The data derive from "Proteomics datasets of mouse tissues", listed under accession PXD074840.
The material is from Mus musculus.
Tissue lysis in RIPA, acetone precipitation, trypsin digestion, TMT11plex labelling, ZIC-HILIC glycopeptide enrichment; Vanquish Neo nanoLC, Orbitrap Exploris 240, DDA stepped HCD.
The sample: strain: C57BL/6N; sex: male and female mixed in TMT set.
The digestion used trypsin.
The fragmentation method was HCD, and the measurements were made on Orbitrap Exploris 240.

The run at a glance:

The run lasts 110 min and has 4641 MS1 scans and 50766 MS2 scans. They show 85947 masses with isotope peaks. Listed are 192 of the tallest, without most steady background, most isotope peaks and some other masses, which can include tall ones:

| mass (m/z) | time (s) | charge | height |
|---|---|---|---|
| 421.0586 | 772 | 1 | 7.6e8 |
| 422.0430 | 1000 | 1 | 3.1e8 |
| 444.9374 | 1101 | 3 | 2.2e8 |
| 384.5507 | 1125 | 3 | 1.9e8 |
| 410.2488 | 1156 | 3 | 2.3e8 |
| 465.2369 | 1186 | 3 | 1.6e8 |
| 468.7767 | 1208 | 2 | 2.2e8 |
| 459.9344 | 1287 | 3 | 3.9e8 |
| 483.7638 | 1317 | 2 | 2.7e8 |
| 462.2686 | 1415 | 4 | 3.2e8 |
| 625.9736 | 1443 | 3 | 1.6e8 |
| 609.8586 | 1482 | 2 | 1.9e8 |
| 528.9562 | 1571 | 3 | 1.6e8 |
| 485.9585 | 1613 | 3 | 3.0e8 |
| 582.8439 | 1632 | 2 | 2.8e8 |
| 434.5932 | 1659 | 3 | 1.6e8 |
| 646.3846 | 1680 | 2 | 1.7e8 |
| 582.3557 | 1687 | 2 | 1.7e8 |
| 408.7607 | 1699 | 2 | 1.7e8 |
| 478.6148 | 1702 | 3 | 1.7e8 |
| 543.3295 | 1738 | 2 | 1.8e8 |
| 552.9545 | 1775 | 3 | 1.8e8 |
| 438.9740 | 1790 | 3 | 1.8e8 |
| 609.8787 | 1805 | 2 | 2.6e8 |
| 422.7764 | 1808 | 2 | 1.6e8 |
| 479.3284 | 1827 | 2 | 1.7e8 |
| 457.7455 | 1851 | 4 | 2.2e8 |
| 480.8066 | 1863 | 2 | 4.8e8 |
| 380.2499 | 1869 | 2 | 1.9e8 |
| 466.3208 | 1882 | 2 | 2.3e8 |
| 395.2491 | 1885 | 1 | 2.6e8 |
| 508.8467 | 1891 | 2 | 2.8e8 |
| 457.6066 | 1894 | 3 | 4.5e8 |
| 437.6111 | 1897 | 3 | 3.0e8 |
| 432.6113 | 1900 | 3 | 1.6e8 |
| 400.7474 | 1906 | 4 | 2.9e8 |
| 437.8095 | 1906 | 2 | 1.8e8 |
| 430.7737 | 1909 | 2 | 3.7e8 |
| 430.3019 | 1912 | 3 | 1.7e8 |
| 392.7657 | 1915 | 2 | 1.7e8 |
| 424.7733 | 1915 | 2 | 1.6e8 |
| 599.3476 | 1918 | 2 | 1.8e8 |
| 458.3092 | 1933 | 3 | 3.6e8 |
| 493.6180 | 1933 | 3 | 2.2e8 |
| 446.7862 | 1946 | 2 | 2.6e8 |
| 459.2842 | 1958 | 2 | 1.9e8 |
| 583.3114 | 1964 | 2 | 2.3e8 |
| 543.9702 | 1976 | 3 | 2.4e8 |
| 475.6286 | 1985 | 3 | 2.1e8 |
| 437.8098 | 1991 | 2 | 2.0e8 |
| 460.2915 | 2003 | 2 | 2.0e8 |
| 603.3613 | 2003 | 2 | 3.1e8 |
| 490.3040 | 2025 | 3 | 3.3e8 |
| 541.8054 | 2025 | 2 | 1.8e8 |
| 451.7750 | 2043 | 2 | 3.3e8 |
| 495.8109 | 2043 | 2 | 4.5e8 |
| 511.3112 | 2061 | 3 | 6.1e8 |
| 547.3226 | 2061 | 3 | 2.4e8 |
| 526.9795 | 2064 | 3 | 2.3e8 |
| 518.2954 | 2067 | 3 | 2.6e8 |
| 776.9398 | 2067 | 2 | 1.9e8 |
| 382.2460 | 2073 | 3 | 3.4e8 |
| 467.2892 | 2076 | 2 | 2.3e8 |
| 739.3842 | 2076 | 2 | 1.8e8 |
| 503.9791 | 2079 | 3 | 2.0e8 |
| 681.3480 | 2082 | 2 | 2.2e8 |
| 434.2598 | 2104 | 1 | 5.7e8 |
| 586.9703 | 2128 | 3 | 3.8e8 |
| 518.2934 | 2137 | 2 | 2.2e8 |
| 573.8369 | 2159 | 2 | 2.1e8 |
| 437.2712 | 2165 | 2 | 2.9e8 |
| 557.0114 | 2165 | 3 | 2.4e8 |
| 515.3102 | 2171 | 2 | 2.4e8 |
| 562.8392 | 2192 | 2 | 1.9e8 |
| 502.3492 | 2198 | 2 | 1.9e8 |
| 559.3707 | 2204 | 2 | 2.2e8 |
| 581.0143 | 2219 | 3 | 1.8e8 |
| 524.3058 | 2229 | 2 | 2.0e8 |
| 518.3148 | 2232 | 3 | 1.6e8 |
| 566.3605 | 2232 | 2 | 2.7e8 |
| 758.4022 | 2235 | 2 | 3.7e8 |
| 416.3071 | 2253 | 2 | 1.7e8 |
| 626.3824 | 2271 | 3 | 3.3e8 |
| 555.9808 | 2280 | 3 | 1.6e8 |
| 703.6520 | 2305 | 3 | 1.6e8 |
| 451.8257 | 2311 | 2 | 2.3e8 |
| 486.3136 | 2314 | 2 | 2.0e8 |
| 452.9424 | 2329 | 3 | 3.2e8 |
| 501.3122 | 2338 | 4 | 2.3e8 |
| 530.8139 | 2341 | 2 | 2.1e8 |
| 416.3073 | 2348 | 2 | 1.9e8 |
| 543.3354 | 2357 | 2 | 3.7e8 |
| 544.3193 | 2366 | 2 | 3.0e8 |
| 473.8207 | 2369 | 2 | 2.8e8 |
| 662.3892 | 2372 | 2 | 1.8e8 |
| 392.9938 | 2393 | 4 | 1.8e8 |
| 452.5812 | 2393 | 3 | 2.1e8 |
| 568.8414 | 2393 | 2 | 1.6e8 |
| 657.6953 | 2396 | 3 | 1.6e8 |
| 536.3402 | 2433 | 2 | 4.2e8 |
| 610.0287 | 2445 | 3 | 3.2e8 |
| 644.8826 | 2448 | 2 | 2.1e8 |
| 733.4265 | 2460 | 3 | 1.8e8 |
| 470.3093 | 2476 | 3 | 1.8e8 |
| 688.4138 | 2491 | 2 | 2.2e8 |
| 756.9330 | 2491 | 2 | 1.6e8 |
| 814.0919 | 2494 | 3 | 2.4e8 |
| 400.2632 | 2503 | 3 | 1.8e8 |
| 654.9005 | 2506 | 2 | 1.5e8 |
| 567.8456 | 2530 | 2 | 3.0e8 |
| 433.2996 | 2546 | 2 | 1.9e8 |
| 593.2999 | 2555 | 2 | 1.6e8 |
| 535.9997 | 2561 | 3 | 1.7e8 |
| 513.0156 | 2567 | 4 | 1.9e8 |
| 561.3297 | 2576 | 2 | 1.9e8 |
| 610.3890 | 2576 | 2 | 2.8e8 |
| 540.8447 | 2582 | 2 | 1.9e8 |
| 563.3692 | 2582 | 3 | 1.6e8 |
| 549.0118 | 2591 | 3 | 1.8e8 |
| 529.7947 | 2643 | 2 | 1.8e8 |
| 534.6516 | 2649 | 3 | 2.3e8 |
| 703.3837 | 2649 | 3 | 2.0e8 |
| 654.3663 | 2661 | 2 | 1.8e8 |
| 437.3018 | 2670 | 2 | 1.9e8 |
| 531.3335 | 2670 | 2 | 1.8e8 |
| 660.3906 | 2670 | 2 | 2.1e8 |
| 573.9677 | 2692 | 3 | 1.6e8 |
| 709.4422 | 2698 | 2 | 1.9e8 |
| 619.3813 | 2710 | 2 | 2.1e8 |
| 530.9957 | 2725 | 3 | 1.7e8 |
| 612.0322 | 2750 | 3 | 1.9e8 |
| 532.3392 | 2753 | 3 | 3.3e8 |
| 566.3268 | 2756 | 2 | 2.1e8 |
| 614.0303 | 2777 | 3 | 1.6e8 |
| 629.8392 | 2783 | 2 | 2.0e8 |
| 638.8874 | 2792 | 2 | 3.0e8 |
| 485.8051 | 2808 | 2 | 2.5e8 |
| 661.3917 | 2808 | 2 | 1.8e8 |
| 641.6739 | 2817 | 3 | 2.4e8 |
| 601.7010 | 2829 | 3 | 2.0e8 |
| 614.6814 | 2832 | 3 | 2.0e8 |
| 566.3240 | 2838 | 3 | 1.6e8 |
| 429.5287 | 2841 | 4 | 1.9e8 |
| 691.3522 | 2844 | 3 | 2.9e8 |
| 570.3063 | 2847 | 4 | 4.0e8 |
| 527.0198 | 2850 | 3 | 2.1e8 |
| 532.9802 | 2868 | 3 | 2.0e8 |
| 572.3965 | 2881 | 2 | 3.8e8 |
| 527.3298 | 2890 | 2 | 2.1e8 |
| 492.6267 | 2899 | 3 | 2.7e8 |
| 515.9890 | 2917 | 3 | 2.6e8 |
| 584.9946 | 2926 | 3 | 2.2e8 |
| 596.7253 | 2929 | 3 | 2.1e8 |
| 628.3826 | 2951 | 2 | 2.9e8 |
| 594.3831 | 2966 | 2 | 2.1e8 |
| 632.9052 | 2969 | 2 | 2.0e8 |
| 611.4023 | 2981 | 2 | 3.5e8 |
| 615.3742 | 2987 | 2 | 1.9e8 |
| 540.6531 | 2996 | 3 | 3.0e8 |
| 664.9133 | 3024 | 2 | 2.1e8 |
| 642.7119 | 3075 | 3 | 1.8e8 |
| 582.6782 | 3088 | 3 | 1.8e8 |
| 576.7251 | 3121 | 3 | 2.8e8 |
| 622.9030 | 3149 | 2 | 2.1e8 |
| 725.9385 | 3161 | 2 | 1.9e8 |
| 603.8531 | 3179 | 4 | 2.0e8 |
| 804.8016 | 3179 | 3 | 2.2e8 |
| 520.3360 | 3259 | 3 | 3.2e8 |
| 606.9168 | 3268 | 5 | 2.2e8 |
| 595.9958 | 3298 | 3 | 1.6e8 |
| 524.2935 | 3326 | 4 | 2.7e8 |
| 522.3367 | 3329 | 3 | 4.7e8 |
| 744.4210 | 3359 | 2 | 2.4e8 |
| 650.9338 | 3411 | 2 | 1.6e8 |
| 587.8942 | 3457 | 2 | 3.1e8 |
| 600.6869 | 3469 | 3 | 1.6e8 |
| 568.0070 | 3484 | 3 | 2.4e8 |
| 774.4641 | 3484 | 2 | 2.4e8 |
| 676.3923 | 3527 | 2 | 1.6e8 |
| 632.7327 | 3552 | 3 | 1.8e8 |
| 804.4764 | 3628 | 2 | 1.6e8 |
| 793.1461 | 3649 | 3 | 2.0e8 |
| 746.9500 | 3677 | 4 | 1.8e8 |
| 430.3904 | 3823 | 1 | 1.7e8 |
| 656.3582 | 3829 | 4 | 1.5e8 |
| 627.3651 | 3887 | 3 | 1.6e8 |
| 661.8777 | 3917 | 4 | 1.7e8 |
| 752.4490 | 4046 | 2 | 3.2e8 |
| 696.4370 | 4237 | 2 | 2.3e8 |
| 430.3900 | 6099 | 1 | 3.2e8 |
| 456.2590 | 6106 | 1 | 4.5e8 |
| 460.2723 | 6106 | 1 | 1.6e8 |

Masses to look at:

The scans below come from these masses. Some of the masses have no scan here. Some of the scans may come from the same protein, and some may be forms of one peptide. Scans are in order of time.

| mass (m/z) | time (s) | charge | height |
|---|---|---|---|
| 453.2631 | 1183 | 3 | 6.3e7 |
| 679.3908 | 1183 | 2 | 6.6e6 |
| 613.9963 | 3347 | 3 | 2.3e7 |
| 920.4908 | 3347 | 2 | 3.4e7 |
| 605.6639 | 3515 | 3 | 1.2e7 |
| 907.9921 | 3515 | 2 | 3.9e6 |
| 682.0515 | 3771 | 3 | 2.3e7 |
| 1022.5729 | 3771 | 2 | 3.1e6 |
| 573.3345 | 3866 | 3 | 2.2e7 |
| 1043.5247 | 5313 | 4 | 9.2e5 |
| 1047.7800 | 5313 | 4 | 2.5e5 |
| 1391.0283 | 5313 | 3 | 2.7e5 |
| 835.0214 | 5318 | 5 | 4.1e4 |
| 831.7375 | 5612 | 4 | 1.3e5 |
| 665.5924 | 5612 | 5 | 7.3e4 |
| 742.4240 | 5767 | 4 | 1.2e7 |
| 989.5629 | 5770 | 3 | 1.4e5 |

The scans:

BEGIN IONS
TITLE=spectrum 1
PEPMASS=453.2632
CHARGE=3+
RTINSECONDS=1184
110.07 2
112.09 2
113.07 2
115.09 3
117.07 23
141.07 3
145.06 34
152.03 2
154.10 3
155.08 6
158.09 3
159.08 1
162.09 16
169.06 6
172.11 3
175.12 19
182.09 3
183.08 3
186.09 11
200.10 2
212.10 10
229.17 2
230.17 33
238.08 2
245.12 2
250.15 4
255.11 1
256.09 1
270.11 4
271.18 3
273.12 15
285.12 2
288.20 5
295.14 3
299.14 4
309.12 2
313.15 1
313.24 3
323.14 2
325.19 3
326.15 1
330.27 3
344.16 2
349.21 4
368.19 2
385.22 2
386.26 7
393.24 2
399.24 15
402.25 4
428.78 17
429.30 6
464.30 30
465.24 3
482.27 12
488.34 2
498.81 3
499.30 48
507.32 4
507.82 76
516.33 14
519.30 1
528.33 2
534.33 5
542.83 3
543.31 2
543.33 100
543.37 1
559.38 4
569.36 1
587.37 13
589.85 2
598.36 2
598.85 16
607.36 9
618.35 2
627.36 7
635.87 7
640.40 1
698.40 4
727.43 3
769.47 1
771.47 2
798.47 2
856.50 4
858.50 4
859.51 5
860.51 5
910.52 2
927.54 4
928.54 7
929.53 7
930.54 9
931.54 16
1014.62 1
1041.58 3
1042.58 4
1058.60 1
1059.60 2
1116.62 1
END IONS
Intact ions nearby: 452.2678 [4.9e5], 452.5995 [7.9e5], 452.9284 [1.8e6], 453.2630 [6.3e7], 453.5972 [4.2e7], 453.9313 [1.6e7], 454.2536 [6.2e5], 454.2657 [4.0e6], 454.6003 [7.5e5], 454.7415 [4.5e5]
Leading candidate: SGQASAK[TMT6plex]PNLR (0.99)
What each peak is: R-NH3 immonium = 112.09; a2 = 117.07; int AS-H2O = 141.07; b2 = 145.06; y1-NH3 = 158.09; int AS = 159.08; int QA-CO = 172.11; y1 = 175.12; int GQ = 186.09; int QA = 200.10; int PN = 212.10; cleaved tag = 230.17; a3 = 245.12; y4++ = 250.15; b3-H2O = 255.11; b3-NH3 = 256.09; y2-NH3 = 271.18; b3 = 273.12; y2 = 288.20; int PNL = 325.19; b4-H2O = 326.15; b4 = 344.16; y3-NH3 = 385.22; y3 = 402.25; y5++ = 428.78; int AK[TMT6plex] = 429.30; y6++ = 464.30; y4-NH3 = 482.27; y7-H2O++ = 498.81; y4 = 499.30; y7++ = 507.82; int SAK[TMT6plex] = 516.33; y8-H2O++ = 534.33; y8++ = 543.33; int K[TMT6plex]PN = 569.36; int ASAK[TMT6plex] = 587.37; y9-H2O++ = 598.36; y9-NH3++ = 598.85; y9++ = 607.36; y10-NH3++ = 627.36; y10++ = 635.87; int AK[TMT6plex]PN = 640.40; y7 = 1014.62

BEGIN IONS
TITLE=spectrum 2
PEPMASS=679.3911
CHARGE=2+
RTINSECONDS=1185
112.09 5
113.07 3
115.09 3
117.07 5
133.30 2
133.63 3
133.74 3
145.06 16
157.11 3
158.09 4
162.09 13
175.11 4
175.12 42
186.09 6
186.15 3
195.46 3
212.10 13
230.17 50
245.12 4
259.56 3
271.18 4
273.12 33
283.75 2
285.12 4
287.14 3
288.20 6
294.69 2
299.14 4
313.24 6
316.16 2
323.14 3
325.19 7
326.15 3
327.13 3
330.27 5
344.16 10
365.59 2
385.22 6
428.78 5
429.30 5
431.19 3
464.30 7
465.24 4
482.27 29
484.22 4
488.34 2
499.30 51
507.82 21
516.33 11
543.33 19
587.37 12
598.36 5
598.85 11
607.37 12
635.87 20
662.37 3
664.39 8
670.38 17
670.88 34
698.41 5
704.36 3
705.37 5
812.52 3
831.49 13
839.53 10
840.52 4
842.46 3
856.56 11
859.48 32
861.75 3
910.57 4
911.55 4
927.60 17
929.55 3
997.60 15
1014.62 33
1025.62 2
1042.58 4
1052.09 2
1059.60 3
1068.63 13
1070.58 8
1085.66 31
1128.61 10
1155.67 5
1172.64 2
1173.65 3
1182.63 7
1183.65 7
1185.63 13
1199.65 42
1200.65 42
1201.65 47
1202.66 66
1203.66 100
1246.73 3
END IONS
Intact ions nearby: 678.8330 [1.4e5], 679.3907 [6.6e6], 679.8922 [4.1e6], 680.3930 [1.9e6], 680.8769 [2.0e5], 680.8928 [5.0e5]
The same neutral mass as scan 1, in a different charge state and at about the same time. Recurring here: that scan's y4, y5++, y6++, y7, y7++, y8++, y9++ and y10++.
Leading candidate: SGQASAK[TMT6plex]PNLR (0.99)
What each peak is: R-NH3 immonium = 112.09; a2 = 117.07; b2 = 145.06; y1-H2O = 157.11; y1-NH3 = 158.09; y1 = 175.12; int GQ = 186.09; int PN = 212.10; cleaved tag = 230.17; a3 = 245.12; y2-NH3 = 271.18; b3 = 273.12; int QAS = 287.14; y2 = 288.20; a4 = 316.16; int PNL = 325.19; b4-H2O = 326.15; b4-NH3 = 327.13; b4 = 344.16; y3-NH3 = 385.22; y5++ = 428.78; int AK[TMT6plex] = 429.30; b5 = 431.19; y6++ = 464.30; y4-NH3 = 482.27; b6-H2O = 484.22; y4 = 499.30; y7++ = 507.82; int SAK[TMT6plex] = 516.33; y8++ = 543.33; int ASAK[TMT6plex] = 587.37; y9-H2O++ = 598.36; y9-NH3++ = 598.85; y9++ = 607.37; y10++ = 635.87; precursor-H2O++ = 670.38; precursor-NH3++ = 670.88; a7 = 831.49; y5-NH3 = 839.53; b7-NH3 = 842.46; y5 = 856.56; b7 = 859.48; y6-NH3 = 910.57; y6 = 927.60; y7-NH3 = 997.60; y7 = 1014.62; a9 = 1042.58; y8-NH3 = 1068.63; b9 = 1070.58; y8 = 1085.66

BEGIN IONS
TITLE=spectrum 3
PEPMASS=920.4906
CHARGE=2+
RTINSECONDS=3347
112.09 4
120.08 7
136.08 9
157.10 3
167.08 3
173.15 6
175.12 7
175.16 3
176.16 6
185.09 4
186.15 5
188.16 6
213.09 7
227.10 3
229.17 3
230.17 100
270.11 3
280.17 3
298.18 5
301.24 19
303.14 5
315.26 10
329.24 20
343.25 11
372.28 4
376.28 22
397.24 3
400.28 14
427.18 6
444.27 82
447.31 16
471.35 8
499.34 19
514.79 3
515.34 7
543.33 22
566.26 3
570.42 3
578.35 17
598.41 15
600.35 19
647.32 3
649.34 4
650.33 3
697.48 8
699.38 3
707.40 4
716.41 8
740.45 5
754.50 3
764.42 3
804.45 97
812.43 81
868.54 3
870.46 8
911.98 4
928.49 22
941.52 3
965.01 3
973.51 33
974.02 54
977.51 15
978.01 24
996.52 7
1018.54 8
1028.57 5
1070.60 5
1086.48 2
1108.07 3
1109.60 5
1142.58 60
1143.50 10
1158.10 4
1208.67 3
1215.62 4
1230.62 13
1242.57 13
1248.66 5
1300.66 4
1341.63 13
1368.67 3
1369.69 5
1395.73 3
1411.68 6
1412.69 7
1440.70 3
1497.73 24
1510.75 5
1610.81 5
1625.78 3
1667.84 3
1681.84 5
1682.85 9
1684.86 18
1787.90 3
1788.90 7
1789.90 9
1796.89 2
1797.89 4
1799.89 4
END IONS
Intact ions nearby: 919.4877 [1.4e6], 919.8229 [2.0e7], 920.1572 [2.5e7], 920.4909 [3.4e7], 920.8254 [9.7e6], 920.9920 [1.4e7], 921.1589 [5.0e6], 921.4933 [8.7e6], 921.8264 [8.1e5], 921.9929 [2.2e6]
Leading candidate: [TMT6plex]-IGVVVGNC[Carbamidomethyl]YGFVGNR (0.99)
What each peak is: R-NH3 immonium = 112.09; F immonium = 120.08; Y immonium = 136.08; y1 = 175.12; cleaved tag = 230.17; a1 = 315.26; b1 = 343.25; a2 = 372.28; b2 = 400.28; a3 = 471.35; b3 = 499.34; a4 = 570.42; b4 = 598.41; y6 = 649.34; b5 = 697.48; b6 = 754.50; b7 = 868.54; precursor-NH3++ = 911.98; b8 = 1028.57; y9 = 1086.48; y10 = 1143.50; y11 = 1242.57; b10 = 1248.66; y12 = 1341.63; b11 = 1395.73; y13 = 1440.70; y14 = 1497.73
Likely also present: [TMT6plex]-VDVGPDPSLVYRPDVDPEMAK[TMT6plex] (3+, m/z 919.82): y1 = 376.28; b2 = 444.27; y2 = 447.31; b3 = 543.33; y3 = 578.35; b4 = 600.35; y4 = 707.40; y5 = 804.45; b6 = 812.43; b8 = 996.52; y7 = 1018.54; b9 = 1109.60; b10 = 1208.67; y9 = 1230.62

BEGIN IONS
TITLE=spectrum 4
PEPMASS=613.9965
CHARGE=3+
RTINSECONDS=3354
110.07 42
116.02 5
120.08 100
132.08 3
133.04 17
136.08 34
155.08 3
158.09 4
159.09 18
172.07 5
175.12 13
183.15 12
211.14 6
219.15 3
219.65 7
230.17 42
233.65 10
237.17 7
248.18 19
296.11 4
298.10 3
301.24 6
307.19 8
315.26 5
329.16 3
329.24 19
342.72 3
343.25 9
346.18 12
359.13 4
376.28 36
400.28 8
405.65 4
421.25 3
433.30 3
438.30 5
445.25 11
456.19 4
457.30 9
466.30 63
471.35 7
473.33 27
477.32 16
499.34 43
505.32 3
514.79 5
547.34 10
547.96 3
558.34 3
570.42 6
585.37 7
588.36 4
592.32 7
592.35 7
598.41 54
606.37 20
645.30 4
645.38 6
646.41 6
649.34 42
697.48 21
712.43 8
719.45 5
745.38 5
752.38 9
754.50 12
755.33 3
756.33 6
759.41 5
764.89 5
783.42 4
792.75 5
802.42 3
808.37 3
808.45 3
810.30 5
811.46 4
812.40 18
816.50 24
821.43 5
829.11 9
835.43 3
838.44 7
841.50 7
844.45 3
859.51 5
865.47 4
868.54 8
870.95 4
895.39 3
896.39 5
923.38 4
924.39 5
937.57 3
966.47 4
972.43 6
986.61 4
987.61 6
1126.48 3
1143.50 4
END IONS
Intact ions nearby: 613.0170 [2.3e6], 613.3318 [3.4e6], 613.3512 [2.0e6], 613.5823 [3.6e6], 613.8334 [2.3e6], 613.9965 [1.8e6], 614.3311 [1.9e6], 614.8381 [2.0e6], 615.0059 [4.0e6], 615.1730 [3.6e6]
The same neutral mass as scan 3, at another charge and at about the same time. Shared peaks include that scan's b3, b4, b5, b6, b7, y1, y6 and y10.
Leading candidate: [TMT6plex]-IGVVVGNC[Carbamidomethyl]YGFVGNR (0.99)
What each peak is: F immonium = 120.08; C(cam) immonium = 133.04; Y immonium = 136.08; y1-NH3 = 158.09; y1 = 175.12; cleaved tag = 230.17; a1 = 315.26; y3-NH3 = 329.16; b1 = 343.25; y3 = 346.18; b2 = 400.28; y4 = 445.25; a3 = 471.35; b3 = 499.34; a4 = 570.42; y5 = 592.32; b4 = 598.41; y6 = 649.34; b5 = 697.48; b6 = 754.50; y7 = 812.40; b7 = 868.54; y8 = 972.43; y10-NH3 = 1126.48; y10 = 1143.50

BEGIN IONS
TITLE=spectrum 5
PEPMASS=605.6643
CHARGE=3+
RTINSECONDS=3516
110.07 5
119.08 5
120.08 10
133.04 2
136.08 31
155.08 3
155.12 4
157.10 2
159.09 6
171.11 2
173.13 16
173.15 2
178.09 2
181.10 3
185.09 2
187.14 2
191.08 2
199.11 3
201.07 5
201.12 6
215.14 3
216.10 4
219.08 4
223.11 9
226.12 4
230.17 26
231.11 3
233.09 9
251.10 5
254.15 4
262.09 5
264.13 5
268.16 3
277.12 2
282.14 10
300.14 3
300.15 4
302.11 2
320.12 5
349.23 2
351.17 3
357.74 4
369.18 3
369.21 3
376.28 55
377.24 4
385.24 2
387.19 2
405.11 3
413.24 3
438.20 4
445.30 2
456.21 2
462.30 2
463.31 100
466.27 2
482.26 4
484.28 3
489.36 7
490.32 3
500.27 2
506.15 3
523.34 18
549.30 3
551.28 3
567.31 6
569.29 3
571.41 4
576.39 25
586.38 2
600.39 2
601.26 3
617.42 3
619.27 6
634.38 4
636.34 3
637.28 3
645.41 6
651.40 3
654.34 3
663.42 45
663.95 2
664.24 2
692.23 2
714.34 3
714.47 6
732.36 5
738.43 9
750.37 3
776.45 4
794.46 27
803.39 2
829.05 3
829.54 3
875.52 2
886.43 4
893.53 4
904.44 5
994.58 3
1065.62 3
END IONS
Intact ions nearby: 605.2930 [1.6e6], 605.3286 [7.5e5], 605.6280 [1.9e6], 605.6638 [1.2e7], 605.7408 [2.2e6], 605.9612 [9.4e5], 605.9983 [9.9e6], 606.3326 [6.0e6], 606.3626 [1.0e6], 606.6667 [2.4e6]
Leading candidate: YSSPTTIATVMSLSK[TMT6plex] (0.99)
What each peak is: Y immonium = 136.08; int SP-CO = 157.10; int PT-CO = 171.11; int TV-CO = 173.13; int PT-H2O = 181.10; int SP = 185.09; int TI-CO = 187.14; int MS-CO = 191.08; int PT = 199.11; int MS-H2O = 201.07; int TV = 201.12; int TI = 215.14; int MS = 219.08; a2 = 223.11; cleaved tag = 230.17; int VM = 231.11; b2-H2O = 233.09; b2 = 251.10; int PTT-H2O = 282.14; int PTT = 300.15; b3-H2O = 320.12; y1 = 376.28; int IATV = 385.24; int SPTT = 387.19; int PTTI = 413.24; y2-H2O = 445.30; y2 = 463.31; int PTTIA = 484.28; y3 = 576.39; b6-H2O = 619.27; b6 = 637.28; y4-H2O = 645.41; y4 = 663.42; b7-H2O = 732.36; b7 = 750.37; y5-H2O = 776.45; y5 = 794.46; b8-H2O = 803.39; y6-H2O = 875.52; y6 = 893.53; b9-H2O = 904.44; y7 = 994.58; y8 = 1065.62

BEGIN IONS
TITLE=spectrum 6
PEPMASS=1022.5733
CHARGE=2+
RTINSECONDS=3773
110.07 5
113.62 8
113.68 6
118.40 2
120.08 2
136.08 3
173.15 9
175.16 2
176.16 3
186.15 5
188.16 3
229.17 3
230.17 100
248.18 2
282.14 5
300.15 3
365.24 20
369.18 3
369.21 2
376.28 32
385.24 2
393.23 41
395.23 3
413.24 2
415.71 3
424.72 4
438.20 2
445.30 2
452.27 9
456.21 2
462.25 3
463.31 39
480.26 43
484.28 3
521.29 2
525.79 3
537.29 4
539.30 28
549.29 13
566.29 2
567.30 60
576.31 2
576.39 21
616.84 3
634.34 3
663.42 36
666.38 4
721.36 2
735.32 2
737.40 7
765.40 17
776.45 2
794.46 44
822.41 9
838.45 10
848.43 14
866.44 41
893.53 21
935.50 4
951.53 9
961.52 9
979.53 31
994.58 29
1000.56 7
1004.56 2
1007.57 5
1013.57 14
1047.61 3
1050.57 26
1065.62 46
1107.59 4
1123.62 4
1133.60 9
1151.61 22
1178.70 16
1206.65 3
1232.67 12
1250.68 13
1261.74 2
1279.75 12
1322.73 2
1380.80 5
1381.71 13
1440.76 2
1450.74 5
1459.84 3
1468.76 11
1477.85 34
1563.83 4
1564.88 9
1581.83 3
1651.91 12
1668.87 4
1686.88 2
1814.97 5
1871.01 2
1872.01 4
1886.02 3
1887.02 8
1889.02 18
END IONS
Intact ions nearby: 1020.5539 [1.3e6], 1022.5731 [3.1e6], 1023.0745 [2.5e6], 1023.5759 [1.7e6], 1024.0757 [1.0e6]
Against scan 5, the neutral mass is about 229.16 Da heavier. Shared peaks include that scan's y1, y2, y3, y4, y5, y6, y7 and y8. Shifted by that mass: scan 5's b2 to 480.26, b6 to 866.44, b7 to 979.53.
Leading candidate: [TMT6plex]-YSSPTTIATVMSLSK[TMT6plex] (0.99)
What each peak is: Y immonium = 136.08; cleaved tag = 230.17; int PTT-H2O = 282.14; int PTT = 300.15; a1 = 365.24; y1 = 376.28; int IATV = 385.24; b1 = 393.23; int PTTI = 413.24; y2-H2O = 445.30; a2 = 452.27; b2-H2O = 462.25; y2 = 463.31; b2 = 480.26; int PTTIA = 484.28; a3 = 539.30; b3-H2O = 549.29; b3 = 567.30; y3 = 576.39; y4 = 663.42; a5 = 737.40; b5 = 765.40; y5-H2O = 776.45; y5 = 794.46; a6 = 838.45; b6-H2O = 848.43; b6 = 866.44; y6 = 893.53; a7 = 951.53; b7-H2O = 961.52; b7 = 979.53; y7 = 994.58; precursor-H2O++ = 1013.57; y8-H2O = 1047.61; b8 = 1050.57; y8 = 1065.62; a9 = 1123.62; b9-H2O = 1133.60; b9 = 1151.61; y9 = 1178.70; b10-H2O = 1232.67; b10 = 1250.68; y10-H2O = 1261.74; y10 = 1279.75; y11 = 1380.80; b11 = 1381.71; a12 = 1440.76; b12-H2O = 1450.74; y12-H2O = 1459.84; b12 = 1468.76; y12 = 1477.85; b13-H2O = 1563.83; y13 = 1564.88; b13 = 1581.83; y14 = 1651.91; b14 = 1668.87

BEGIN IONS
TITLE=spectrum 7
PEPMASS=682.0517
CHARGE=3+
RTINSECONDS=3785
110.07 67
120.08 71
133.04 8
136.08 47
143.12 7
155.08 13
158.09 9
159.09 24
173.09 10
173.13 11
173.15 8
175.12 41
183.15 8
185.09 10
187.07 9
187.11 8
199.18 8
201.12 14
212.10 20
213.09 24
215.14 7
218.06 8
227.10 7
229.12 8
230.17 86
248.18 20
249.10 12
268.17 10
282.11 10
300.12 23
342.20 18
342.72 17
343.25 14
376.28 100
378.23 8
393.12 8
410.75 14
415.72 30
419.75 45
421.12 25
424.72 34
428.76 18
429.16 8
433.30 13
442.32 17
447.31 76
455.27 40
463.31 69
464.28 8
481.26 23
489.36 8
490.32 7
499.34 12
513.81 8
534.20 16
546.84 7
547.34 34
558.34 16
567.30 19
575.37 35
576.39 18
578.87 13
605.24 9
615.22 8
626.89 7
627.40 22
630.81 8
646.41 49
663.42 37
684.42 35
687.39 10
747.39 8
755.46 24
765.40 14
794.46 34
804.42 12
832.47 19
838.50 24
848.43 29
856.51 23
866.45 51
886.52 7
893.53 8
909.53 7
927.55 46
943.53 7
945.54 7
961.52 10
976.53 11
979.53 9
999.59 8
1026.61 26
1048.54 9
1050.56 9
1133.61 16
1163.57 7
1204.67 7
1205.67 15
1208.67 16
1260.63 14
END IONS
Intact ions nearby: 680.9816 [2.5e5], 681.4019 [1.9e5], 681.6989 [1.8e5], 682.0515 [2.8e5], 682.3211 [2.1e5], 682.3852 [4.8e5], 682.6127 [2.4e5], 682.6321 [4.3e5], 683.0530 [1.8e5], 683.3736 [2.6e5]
Same neutral mass as scan 6, in a different charge state and at about the same time. Shared peaks include scan 6's b7, b8, y1, y2, y3, y4, y5 and y6.
Leading candidate: [TMT6plex]-YSSPTTIATVMSLSK[TMT6plex] (0.99)
What each peak is: Y immonium = 136.08; cleaved tag = 230.17; y1 = 376.28; y2 = 463.31; b3 = 567.30; y3 = 576.39; y4 = 663.42; b5-H2O = 747.39; b5 = 765.40; y5 = 794.46; b6-H2O = 848.43; b6 = 866.45; y6 = 893.53; b7-H2O = 961.52; b7 = 979.53; b8 = 1050.56; b9-H2O = 1133.61

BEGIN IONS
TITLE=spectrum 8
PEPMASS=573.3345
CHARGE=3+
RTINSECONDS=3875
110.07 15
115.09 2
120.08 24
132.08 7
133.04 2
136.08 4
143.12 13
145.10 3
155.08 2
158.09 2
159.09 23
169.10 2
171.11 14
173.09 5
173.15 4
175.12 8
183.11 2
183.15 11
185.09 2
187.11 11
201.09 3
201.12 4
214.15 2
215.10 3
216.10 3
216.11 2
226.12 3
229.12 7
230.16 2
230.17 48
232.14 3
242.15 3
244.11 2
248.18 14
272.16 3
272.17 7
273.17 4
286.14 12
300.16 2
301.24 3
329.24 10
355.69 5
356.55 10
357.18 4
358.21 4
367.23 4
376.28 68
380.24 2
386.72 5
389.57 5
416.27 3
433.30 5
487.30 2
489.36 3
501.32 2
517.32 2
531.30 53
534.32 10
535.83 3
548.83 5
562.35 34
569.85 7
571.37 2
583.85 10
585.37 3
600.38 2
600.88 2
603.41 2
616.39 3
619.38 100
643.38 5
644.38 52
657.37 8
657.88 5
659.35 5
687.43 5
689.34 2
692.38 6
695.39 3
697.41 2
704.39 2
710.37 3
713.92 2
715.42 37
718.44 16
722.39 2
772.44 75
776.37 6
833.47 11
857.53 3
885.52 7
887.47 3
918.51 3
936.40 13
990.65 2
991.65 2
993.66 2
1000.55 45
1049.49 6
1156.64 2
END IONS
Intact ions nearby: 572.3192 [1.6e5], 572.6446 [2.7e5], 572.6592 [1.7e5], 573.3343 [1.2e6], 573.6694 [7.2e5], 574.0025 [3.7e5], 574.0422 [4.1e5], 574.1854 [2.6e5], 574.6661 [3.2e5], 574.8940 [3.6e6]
Leading candidate: [TMT6plex]-VSDLAGLDVGWK[TMT6plex] (0.99)
What each peak is: int GL-CO = 143.12; W immonium = 159.09; int GL = 171.11; int DV-CO = 187.11; int DL-CO = 201.12; int DV = 215.10; int GW-CO = 216.11; int DL = 229.12; cleaved tag = 230.17; int LAG = 242.15; int GW = 244.11; y2-NH3++ = 273.17; int GLD = 286.14; int DLA = 300.16; a1 = 301.24; b1 = 329.24; int DLAG = 357.18; y1 = 376.28; b2 = 416.27; b3 = 531.30; y2 = 562.35; a4 = 616.39; y3 = 619.38; b4 = 644.38; a5 = 687.43; b5-H2O = 697.41; b5 = 715.42; y4 = 718.44; b6 = 772.44; y5 = 833.47; a7 = 857.53; b7 = 885.52; b8 = 1000.55; b10 = 1156.64

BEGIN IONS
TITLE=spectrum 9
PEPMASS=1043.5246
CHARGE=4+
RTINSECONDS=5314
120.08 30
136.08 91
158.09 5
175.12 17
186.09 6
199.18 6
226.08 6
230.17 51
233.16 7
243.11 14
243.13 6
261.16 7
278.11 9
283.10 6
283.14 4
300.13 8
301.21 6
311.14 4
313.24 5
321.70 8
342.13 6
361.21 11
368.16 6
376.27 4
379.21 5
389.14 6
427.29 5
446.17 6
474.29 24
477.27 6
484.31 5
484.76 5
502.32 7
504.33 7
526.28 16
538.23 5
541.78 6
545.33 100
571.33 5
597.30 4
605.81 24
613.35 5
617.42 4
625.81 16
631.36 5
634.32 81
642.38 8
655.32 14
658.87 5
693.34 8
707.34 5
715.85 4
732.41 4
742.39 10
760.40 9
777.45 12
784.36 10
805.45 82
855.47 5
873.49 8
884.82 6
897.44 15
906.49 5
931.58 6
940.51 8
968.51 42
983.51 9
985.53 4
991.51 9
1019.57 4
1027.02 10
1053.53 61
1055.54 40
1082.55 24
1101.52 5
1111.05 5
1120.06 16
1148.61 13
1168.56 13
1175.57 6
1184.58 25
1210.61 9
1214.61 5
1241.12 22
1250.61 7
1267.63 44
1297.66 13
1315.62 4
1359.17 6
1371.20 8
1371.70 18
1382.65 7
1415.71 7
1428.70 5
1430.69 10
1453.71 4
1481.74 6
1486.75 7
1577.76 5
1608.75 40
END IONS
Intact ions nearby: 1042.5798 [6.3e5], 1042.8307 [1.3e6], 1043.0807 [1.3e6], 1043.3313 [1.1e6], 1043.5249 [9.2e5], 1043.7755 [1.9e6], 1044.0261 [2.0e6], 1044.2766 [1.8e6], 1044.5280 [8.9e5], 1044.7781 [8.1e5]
Leading candidate: [TMT6plex]-MLAPYYNQGYFLIEEGSK[TMT6plex]PEDVDGVLEEFGFR (0.99)
What each peak is: F immonium = 120.08; Y immonium = 136.08; y1-NH3 = 158.09; y1 = 175.12; int QG = 186.09; cleaved tag = 230.17; int FL-CO = 233.16; int NQ = 243.11; int IE = 243.13; int FL = 261.16; int YN = 278.11; int YF-CO = 283.14; int NQG = 300.13; int YF = 311.14; int PED = 342.13; b1 = 361.21; int GYF = 368.16; y3 = 379.21; b2 = 474.29; int GSK[TMT6plex]-H2O = 484.31; int GSK[TMT6plex] = 502.32; y4 = 526.28; int PYYN = 538.23; b3 = 545.33; y11-NH3++ = 625.81; int EGSK[TMT6plex] = 631.36; y11++ = 634.32; b4 = 642.38; y5 = 655.32; a5 = 777.45; y6 = 784.36; b5 = 805.45; y7 = 897.44; a6 = 940.51; b6 = 968.51; y15++ = 983.51; y16++ = 1027.02; y9 = 1053.53; y17++ = 1055.54; b7 = 1082.55; y18-H2O++ = 1111.05; y18++ = 1120.06; y10 = 1168.56; y19-H2O++ = 1175.57; y19++ = 1184.58; b8 = 1210.61; y20++ = 1241.12; b9-NH3 = 1250.61; b9 = 1267.63; y21++ = 1297.66; y22++ = 1371.20; y22++ 13C = 1371.70; y12 = 1382.65; b10 = 1430.69; b11 = 1577.76; y14 = 1608.75

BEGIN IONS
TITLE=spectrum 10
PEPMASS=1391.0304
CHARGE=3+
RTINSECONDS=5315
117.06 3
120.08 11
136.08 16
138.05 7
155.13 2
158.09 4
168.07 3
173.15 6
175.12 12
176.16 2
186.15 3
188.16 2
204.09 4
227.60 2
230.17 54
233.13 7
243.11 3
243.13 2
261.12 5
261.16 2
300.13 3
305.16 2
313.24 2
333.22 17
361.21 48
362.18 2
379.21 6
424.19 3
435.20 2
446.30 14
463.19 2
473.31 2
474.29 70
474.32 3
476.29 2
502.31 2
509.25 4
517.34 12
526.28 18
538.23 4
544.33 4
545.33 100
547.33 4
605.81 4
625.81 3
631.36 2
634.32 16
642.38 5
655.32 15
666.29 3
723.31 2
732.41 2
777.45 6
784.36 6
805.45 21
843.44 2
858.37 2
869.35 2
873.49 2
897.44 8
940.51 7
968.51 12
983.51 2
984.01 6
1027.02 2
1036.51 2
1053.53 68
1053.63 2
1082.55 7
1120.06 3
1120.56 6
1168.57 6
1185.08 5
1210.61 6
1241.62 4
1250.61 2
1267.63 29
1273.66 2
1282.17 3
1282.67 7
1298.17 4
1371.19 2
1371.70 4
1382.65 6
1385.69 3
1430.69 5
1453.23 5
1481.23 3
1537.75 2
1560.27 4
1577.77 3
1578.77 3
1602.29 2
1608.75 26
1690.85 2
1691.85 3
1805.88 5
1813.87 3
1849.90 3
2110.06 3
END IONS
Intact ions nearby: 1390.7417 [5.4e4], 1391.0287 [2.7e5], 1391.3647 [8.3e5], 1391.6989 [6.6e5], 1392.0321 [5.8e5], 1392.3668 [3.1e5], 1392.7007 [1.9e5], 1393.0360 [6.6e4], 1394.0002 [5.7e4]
The same neutral mass as scan 9, at another charge and at about the same time. Recurring here: scan 9's y10, y11++, y12, y14, y15++, y16++, y18++ and y22++.
Leading candidate: [TMT6plex]-MLAPYYNQGYFLIEEGSK[TMT6plex]PEDVDGVLEEFGFR (0.99)
What each peak is: F immonium = 120.08; Y immonium = 136.08; y1-NH3 = 158.09; y1 = 175.12; cleaved tag = 230.17; int PY-CO = 233.13; int NQ = 243.11; int IE = 243.13; int PY = 261.12; int FL = 261.16; int NQG = 300.13; y2-NH3 = 305.16; a1 = 333.22; b1 = 361.21; y3-NH3 = 362.18; y3 = 379.21; int PYY = 424.19; a2 = 446.30; int YNQG = 463.19; b2 = 474.29; int GSK[TMT6plex] = 502.31; y4-NH3 = 509.25; a3 = 517.34; y4 = 526.28; int PYYN = 538.23; b3 = 545.33; y11-NH3++ = 625.81; int EGSK[TMT6plex] = 631.36; y11++ = 634.32; b4 = 642.38; y5 = 655.32; int PYYNQ = 666.29; int PYYNQG = 723.31; a5 = 777.45; y6 = 784.36; b5 = 805.45; y7 = 897.44; a6 = 940.51; b6 = 968.51; y15++ = 983.51; y16++ = 1027.02; y9-NH3 = 1036.51; y9 = 1053.53; b7 = 1082.55; y18++ = 1120.06; y18++ 13C = 1120.56; y10 = 1168.57; b8 = 1210.61; b9-NH3 = 1250.61; b9 = 1267.63; b18-NH3++ = 1273.66; b18++ = 1282.17; b18++ 13C = 1282.67; y22++ = 1371.19; y22++ 13C = 1371.70; y12 = 1382.65; b10 = 1430.69; y24++ = 1481.23; b11 = 1577.77; b11 13C = 1578.77; y26++ = 1602.29; y14 = 1608.75; b12 = 1690.85; b12 13C = 1691.85; y29++ = 1813.87; y17 = 2110.06

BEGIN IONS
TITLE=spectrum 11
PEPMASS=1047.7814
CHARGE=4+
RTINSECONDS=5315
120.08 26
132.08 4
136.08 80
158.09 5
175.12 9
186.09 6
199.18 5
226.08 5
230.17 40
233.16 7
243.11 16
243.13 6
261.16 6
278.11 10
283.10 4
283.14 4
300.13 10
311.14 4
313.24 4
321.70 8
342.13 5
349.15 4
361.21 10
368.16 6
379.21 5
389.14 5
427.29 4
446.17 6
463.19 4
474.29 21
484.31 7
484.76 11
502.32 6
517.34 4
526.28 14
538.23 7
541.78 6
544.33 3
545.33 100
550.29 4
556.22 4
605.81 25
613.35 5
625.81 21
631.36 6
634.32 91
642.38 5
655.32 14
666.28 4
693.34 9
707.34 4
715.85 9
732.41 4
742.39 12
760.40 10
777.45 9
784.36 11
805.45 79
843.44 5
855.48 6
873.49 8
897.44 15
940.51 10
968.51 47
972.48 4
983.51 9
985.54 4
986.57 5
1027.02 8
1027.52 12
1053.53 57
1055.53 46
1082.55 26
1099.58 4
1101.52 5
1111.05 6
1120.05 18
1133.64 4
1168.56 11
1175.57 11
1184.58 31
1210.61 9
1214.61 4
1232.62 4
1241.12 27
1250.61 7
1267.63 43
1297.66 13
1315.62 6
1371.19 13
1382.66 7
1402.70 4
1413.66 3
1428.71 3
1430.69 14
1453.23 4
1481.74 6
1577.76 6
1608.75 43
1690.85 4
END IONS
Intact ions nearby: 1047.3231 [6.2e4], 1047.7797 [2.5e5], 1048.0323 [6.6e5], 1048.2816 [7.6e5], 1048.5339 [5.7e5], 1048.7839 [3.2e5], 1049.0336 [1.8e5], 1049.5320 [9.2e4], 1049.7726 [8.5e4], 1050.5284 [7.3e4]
Leading candidate: [TMT6plex]-MLAPYYNQGYFLIEEGSK[TMT6plex]P[Oxidation]EDVDGVLEEFGFR via the M+1 peak (0.90)
What each peak is: F immonium = 120.08; Y immonium = 136.08; y1-NH3 = 158.09; y1 = 175.12; int QG = 186.09; cleaved tag = 230.17; int FL-CO = 233.16; int NQ = 243.11; int IE = 243.13; int FL = 261.16; int YN = 278.11; int YF-CO = 283.14; int NQG = 300.13; int YF = 311.14; int QGY = 349.15; b1 = 361.21; int GYF = 368.16; y3 = 379.21; int YNQG = 463.19; b2 = 474.29; int GSK[TMT6plex]-H2O = 484.31; int GSK[TMT6plex] = 502.32; a3 = 517.34; y4 = 526.28; int PYYN = 538.23; b3 = 545.33; y11-NH3++ = 625.81; int EGSK[TMT6plex] = 631.36; y11++ = 634.32; b4 = 642.38; y5 = 655.32; int PYYNQ = 666.28; a5 = 777.45; y6 = 784.36; b5 = 805.45; y7 = 897.44; a6 = 940.51; b6 = 968.51; y9 = 1053.53; b7 = 1082.55; y10 = 1168.56; b8 = 1210.61; b9-NH3 = 1250.61; b9 = 1267.63; y12 = 1382.66; a10 = 1402.70; b10-NH3 = 1413.66; b10 = 1430.69; b11 = 1577.76; b12 = 1690.85

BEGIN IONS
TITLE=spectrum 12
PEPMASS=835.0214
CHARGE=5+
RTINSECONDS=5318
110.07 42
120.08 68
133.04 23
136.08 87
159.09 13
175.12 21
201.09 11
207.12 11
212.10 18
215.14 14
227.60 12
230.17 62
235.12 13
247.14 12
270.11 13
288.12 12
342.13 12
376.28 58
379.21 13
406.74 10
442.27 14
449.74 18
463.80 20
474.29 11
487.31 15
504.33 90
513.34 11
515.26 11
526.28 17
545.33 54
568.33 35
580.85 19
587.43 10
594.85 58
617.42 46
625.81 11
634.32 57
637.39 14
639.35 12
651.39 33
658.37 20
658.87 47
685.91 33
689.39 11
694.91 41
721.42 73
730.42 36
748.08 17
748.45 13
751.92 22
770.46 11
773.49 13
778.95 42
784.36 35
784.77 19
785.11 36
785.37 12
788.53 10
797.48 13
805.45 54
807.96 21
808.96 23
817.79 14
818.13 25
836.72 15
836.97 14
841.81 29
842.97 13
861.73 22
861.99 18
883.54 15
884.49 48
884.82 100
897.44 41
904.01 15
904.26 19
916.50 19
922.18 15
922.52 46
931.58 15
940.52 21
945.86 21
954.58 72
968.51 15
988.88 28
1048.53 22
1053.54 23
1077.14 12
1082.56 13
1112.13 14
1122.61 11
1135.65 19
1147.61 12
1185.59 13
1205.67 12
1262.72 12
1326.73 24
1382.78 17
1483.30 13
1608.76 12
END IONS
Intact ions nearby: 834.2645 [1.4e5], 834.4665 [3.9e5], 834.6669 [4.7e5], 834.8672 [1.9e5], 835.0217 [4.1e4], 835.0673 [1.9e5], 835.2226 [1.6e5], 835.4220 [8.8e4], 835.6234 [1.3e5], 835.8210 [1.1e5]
Same neutral mass as scan 10, at another charge and at about the same time. The peaks in common include scan 10's y1, y3, y4, y6, y7, y9, y11++ and y14.
Leading candidate: [TMT6plex]-MLAPYYNQGYFLIEEGSK[TMT6plex]PEDVDGVLEEFGFR (0.90)
What each peak is: F immonium = 120.08; Y immonium = 136.08; y1 = 175.12; cleaved tag = 230.17; int PED = 342.13; y3 = 379.21; b2 = 474.29; y4 = 526.28; b3 = 545.33; y11-NH3++ = 625.81; y11++ = 634.32; y6 = 784.36; b5 = 805.45; y7 = 897.44; a6 = 940.52; b6 = 968.51; y9 = 1053.54; b7 = 1082.56; y14 = 1608.76

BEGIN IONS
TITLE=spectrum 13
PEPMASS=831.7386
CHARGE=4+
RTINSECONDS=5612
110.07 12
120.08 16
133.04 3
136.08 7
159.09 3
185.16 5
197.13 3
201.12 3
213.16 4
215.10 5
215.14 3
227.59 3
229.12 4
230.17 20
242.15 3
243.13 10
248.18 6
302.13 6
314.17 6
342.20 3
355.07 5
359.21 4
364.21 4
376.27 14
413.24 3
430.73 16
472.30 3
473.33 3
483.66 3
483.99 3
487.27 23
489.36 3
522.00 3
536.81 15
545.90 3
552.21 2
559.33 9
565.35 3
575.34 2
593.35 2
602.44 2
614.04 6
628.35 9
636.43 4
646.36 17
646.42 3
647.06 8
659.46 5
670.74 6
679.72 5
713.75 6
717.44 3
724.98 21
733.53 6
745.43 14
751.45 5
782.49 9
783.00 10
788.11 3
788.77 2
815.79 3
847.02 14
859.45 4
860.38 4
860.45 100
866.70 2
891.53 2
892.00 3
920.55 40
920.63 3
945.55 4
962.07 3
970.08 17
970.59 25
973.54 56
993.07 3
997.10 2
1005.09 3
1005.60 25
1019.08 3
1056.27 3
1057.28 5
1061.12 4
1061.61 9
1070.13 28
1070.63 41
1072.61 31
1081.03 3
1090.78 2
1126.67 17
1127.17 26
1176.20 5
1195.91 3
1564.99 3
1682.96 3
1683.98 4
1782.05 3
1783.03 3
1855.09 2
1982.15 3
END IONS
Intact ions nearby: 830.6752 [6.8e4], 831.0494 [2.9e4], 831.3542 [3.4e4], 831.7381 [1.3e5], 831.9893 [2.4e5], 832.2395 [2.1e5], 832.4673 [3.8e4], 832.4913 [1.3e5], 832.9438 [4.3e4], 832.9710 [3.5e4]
Leading candidate: [TMT6plex]-ELSSVDLVIEAVFEDMNLK[TMT6plex]K[TMT6plex]K[TMT6plex] (0.99)
What each peak is: F immonium = 120.08; int LV-CO = 185.16; int LS = 201.12; int LV = 213.16; int VD = 215.10; int IE-CO = 215.14; int DL = 229.12; cleaved tag = 230.17; int IE = 243.13; int SVD = 302.13; int IEA = 314.17; int VIE = 342.20; b1 = 359.21; y1 = 376.27; int VIEA = 413.24; b2 = 472.30; y6+++ = 483.66; y6+++ 13C = 483.99; y7+++ = 522.00; y3++ = 545.90; b3 = 559.33; y4++ = 602.44; y9+++ = 614.04; b4-H2O = 628.35; b4 = 646.36; y10+++ = 647.06; y5++ = 659.46; y11+++ = 670.74; y12+++ = 713.75; a5 = 717.44; y6++ = 724.98; y2 = 733.53; b5 = 745.43; y13+++ = 751.45; y7++ = 782.49; y7++ 13C = 783.00; y8++ = 847.02; b6 = 860.45; y9++ = 920.55; a7 = 945.55; y10++ = 970.08; y10++ 13C = 970.59; b7 = 973.54; y11-NH3++ = 997.10; y11++ = 1005.60; y12-H2O++ = 1061.12; y12-NH3++ = 1061.61; y12++ = 1070.13; y12++ 13C = 1070.63; b8 = 1072.61; y3 = 1090.78; y13++ = 1126.67; y13++ 13C = 1127.17; y14++ = 1176.20

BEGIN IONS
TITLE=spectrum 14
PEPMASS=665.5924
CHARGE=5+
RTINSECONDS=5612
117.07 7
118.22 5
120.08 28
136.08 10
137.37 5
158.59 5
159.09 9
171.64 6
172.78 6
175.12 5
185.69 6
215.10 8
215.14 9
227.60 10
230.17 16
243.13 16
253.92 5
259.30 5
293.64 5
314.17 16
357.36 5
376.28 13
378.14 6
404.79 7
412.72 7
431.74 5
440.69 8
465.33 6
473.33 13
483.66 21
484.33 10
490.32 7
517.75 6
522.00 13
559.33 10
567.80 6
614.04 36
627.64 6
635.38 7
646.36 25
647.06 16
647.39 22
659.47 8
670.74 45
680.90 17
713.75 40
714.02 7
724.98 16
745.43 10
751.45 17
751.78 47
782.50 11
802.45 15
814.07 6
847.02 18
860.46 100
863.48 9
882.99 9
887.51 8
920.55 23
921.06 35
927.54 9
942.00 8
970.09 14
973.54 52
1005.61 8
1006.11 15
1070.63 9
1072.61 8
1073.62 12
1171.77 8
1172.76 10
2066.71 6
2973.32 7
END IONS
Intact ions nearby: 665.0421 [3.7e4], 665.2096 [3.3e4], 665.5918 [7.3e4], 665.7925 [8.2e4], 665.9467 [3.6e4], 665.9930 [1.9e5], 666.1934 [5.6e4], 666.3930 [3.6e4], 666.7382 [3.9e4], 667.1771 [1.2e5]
The same neutral mass as scan 13, at another charge and at about the same time. Shared peaks include that scan's y9++, y9+++, y10++, y10+++, y11++, y11+++, y12+++ and y13+++.
Leading candidate: [TMT6plex]-ELSSVDLVIEAVFEDMNLK[TMT6plex]K[TMT6plex]K[TMT6plex] (0.99)
What each peak is: F immonium = 120.08; int VD = 215.10; int IE-CO = 215.14; cleaved tag = 230.17; int IE = 243.13; int IEA = 314.17; y1 = 376.28; y6+++ = 483.66; y7+++ = 522.00; b3 = 559.33; y9+++ = 614.04; b4 = 646.36; y10+++ = 647.06; y10+++ 13C = 647.39; y5++ = 659.47; y11+++ = 670.74; y12+++ = 713.75; y6++ = 724.98; b5 = 745.43; y13+++ = 751.45; y7++ = 782.50; y8++ = 847.02; b6 = 860.46; y9++ = 920.55; y9++ 13C = 921.06; y10++ = 970.09; b7 = 973.54; y11++ = 1005.61; y11++ 13C = 1006.11; b8 = 1072.61

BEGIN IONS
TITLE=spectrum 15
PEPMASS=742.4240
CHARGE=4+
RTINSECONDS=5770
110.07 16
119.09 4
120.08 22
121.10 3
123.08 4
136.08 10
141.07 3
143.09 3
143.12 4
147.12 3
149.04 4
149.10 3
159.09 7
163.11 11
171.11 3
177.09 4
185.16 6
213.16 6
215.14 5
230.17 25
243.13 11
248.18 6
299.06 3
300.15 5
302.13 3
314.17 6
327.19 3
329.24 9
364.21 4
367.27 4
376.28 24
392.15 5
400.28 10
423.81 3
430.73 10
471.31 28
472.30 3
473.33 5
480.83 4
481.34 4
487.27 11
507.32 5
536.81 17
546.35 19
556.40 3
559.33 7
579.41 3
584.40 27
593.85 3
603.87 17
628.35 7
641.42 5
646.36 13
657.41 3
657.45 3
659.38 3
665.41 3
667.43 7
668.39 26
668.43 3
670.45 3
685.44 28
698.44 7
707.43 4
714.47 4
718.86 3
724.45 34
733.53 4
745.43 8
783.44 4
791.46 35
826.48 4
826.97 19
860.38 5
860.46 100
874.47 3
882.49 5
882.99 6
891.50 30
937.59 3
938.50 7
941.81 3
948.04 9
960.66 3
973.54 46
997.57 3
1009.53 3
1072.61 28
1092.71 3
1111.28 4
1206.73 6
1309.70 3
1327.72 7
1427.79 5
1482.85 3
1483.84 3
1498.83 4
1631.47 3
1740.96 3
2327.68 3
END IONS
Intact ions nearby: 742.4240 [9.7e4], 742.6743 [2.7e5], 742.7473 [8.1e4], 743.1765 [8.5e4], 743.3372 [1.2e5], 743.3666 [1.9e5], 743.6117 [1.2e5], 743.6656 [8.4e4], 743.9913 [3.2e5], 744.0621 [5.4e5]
Against scan 13, this peptide measures about 357.26 Da lighter. The peaks in common include scan 13's b3, b4, b5, b6, b7, b8, y1 and y2. Moved by the same mass, divided by the ion's charge: scan 13's y3++ to 367.27 (y2++ here), y4++ to 423.81 (y3++ here), y5++ to 480.83 (y4++ here), y6++ to 546.35 (y5++ here), y7++ to 603.87 (y6++ here).
Leading candidate: [TMT6plex]-ELSSVDLVIEAVFEDMNLK[TMT6plex]K[TMT6plex] (0.99)
What each peak is: F immonium = 120.08; int AV-CO = 143.12; int AV = 171.11; int LV-CO = 185.16; int LV = 213.16; int IE-CO = 215.14; cleaved tag = 230.17; int IE = 243.13; int EAV = 300.15; int SVD = 302.13; int IEA = 314.17; y2++ = 367.27; y1 = 376.28; int FED = 392.15; y3++ = 423.81; b2 = 472.30; y4++ = 480.83; y4++ 13C = 481.34; y5++ = 546.35; b3 = 559.33; y6++ = 603.87; b4-H2O = 628.35; b4 = 646.36; y7-H2O++ = 659.38; y7++ = 668.39; y2 = 733.53; b5 = 745.43; y9++ = 791.46; y10++ = 826.97; b6 = 860.46; y11-H2O++ = 882.49; y11-NH3++ = 882.99; y11++ = 891.50; y12++ = 948.04; y4 = 960.66; b7 = 973.54; y13++ = 997.57; b8 = 1072.61; y6 = 1206.73; precursor++ = 1483.84

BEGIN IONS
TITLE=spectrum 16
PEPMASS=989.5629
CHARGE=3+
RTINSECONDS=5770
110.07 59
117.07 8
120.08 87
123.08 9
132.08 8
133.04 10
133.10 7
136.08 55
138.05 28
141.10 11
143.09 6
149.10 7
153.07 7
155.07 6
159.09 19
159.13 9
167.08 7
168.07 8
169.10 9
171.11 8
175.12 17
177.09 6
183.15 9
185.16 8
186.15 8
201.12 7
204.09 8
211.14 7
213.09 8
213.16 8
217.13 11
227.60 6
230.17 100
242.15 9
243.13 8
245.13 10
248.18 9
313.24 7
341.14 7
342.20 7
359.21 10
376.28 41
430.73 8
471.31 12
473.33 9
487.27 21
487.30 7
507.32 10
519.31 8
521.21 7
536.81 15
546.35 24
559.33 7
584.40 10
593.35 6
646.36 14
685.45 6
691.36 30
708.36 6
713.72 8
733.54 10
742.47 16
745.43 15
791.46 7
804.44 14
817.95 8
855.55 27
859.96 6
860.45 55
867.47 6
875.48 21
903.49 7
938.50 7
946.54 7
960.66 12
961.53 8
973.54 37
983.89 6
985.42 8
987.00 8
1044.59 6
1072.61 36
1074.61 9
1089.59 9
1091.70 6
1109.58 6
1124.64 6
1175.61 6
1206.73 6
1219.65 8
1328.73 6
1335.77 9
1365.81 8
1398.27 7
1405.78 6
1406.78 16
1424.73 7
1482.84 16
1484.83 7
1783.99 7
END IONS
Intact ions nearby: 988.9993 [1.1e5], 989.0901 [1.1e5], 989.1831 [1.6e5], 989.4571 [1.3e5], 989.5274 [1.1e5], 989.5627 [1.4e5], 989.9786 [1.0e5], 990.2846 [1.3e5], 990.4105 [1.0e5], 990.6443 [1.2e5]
The same neutral mass as scan 15, in a different charge state and at about the same time. The peaks in common include that scan's b7, b8, y1, y2, y4, y5++, y6 and y9++.
Leading candidate: [TMT6plex]-ELSSVDLVIEAVFEDMNLK[TMT6plex]K[TMT6plex] (0.99)
What each peak is: F immonium = 120.08; cleaved tag = 230.17; int VIE = 342.20; b1 = 359.21; y1 = 376.28; y5++ = 546.35; b3 = 559.33; b4 = 646.36; y2 = 733.54; b5 = 745.43; y9++ = 791.46; b6 = 860.45; y4 = 960.66; b7 = 973.54; precursor-NH3+++ = 983.89; b8 = 1072.61; y5 = 1091.70; y6 = 1206.73; y7 = 1335.77; y8 = 1482.84; b12 = 1484.83

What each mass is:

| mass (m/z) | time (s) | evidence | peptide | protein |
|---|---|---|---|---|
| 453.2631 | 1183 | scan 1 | SGQASAK[TMT6plex]PNLR | Ehhadh |
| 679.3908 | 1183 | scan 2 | SGQASAK[TMT6plex]PNLR | Ehhadh |
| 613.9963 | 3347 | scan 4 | [TMT6plex]-IGVVVGNC[Carbamidomethyl]YGFVGNR | Ehhadh |
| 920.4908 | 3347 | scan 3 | [TMT6plex]-IGVVVGNC[Carbamidomethyl]YGFVGNR | Ehhadh |
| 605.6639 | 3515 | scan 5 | YSSPTTIATVMSLSK[TMT6plex] | Ehhadh |
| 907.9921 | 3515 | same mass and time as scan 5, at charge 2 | YSSPTTIATVMSLSK[TMT6plex] | Ehhadh |
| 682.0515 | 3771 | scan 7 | [TMT6plex]-YSSPTTIATVMSLSK[TMT6plex] | Ehhadh |
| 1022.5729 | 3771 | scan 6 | [TMT6plex]-YSSPTTIATVMSLSK[TMT6plex] | Ehhadh |
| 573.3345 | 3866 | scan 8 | [TMT6plex]-VSDLAGLDVGWK[TMT6plex] | Ehhadh |
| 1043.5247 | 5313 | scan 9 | [TMT6plex]-MLAPYYNQGYFLIEEGSK[TMT6plex]PEDVDGVLEEFGFR | Ehhadh |
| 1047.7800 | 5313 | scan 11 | [TMT6plex]-MLAPYYNQGYFLIEEGSK[TMT6plex]P[Oxidation]EDVDGVLEEFGFR via the M+1 peak | Ehhadh |
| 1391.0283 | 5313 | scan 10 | [TMT6plex]-MLAPYYNQGYFLIEEGSK[TMT6plex]PEDVDGVLEEFGFR | Ehhadh |
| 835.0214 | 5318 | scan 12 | [TMT6plex]-MLAPYYNQGYFLIEEGSK[TMT6plex]PEDVDGVLEEFGFR | Ehhadh |
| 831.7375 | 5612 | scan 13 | [TMT6plex]-ELSSVDLVIEAVFEDMNLK[TMT6plex]K[TMT6plex]K[TMT6plex] | Ehhadh |
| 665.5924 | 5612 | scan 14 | [TMT6plex]-ELSSVDLVIEAVFEDMNLK[TMT6plex]K[TMT6plex]K[TMT6plex] | Ehhadh |
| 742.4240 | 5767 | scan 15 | [TMT6plex]-ELSSVDLVIEAVFEDMNLK[TMT6plex]K[TMT6plex] | Ehhadh |
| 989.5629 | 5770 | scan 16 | [TMT6plex]-ELSSVDLVIEAVFEDMNLK[TMT6plex]K[TMT6plex] | Ehhadh |

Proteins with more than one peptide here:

- Scans 1, 2, 3, 4, 5, 6, 7, 8, 9, 10, 11, 12, 13, 14, 15 and 16: 7 peptides of Peroxisomal bifunctional enzyme (Ehhadh, Q9DBM2). These scans cover residues 349-359, 366-386, 445-459, 464-510 and 516-527 of its 718 residues.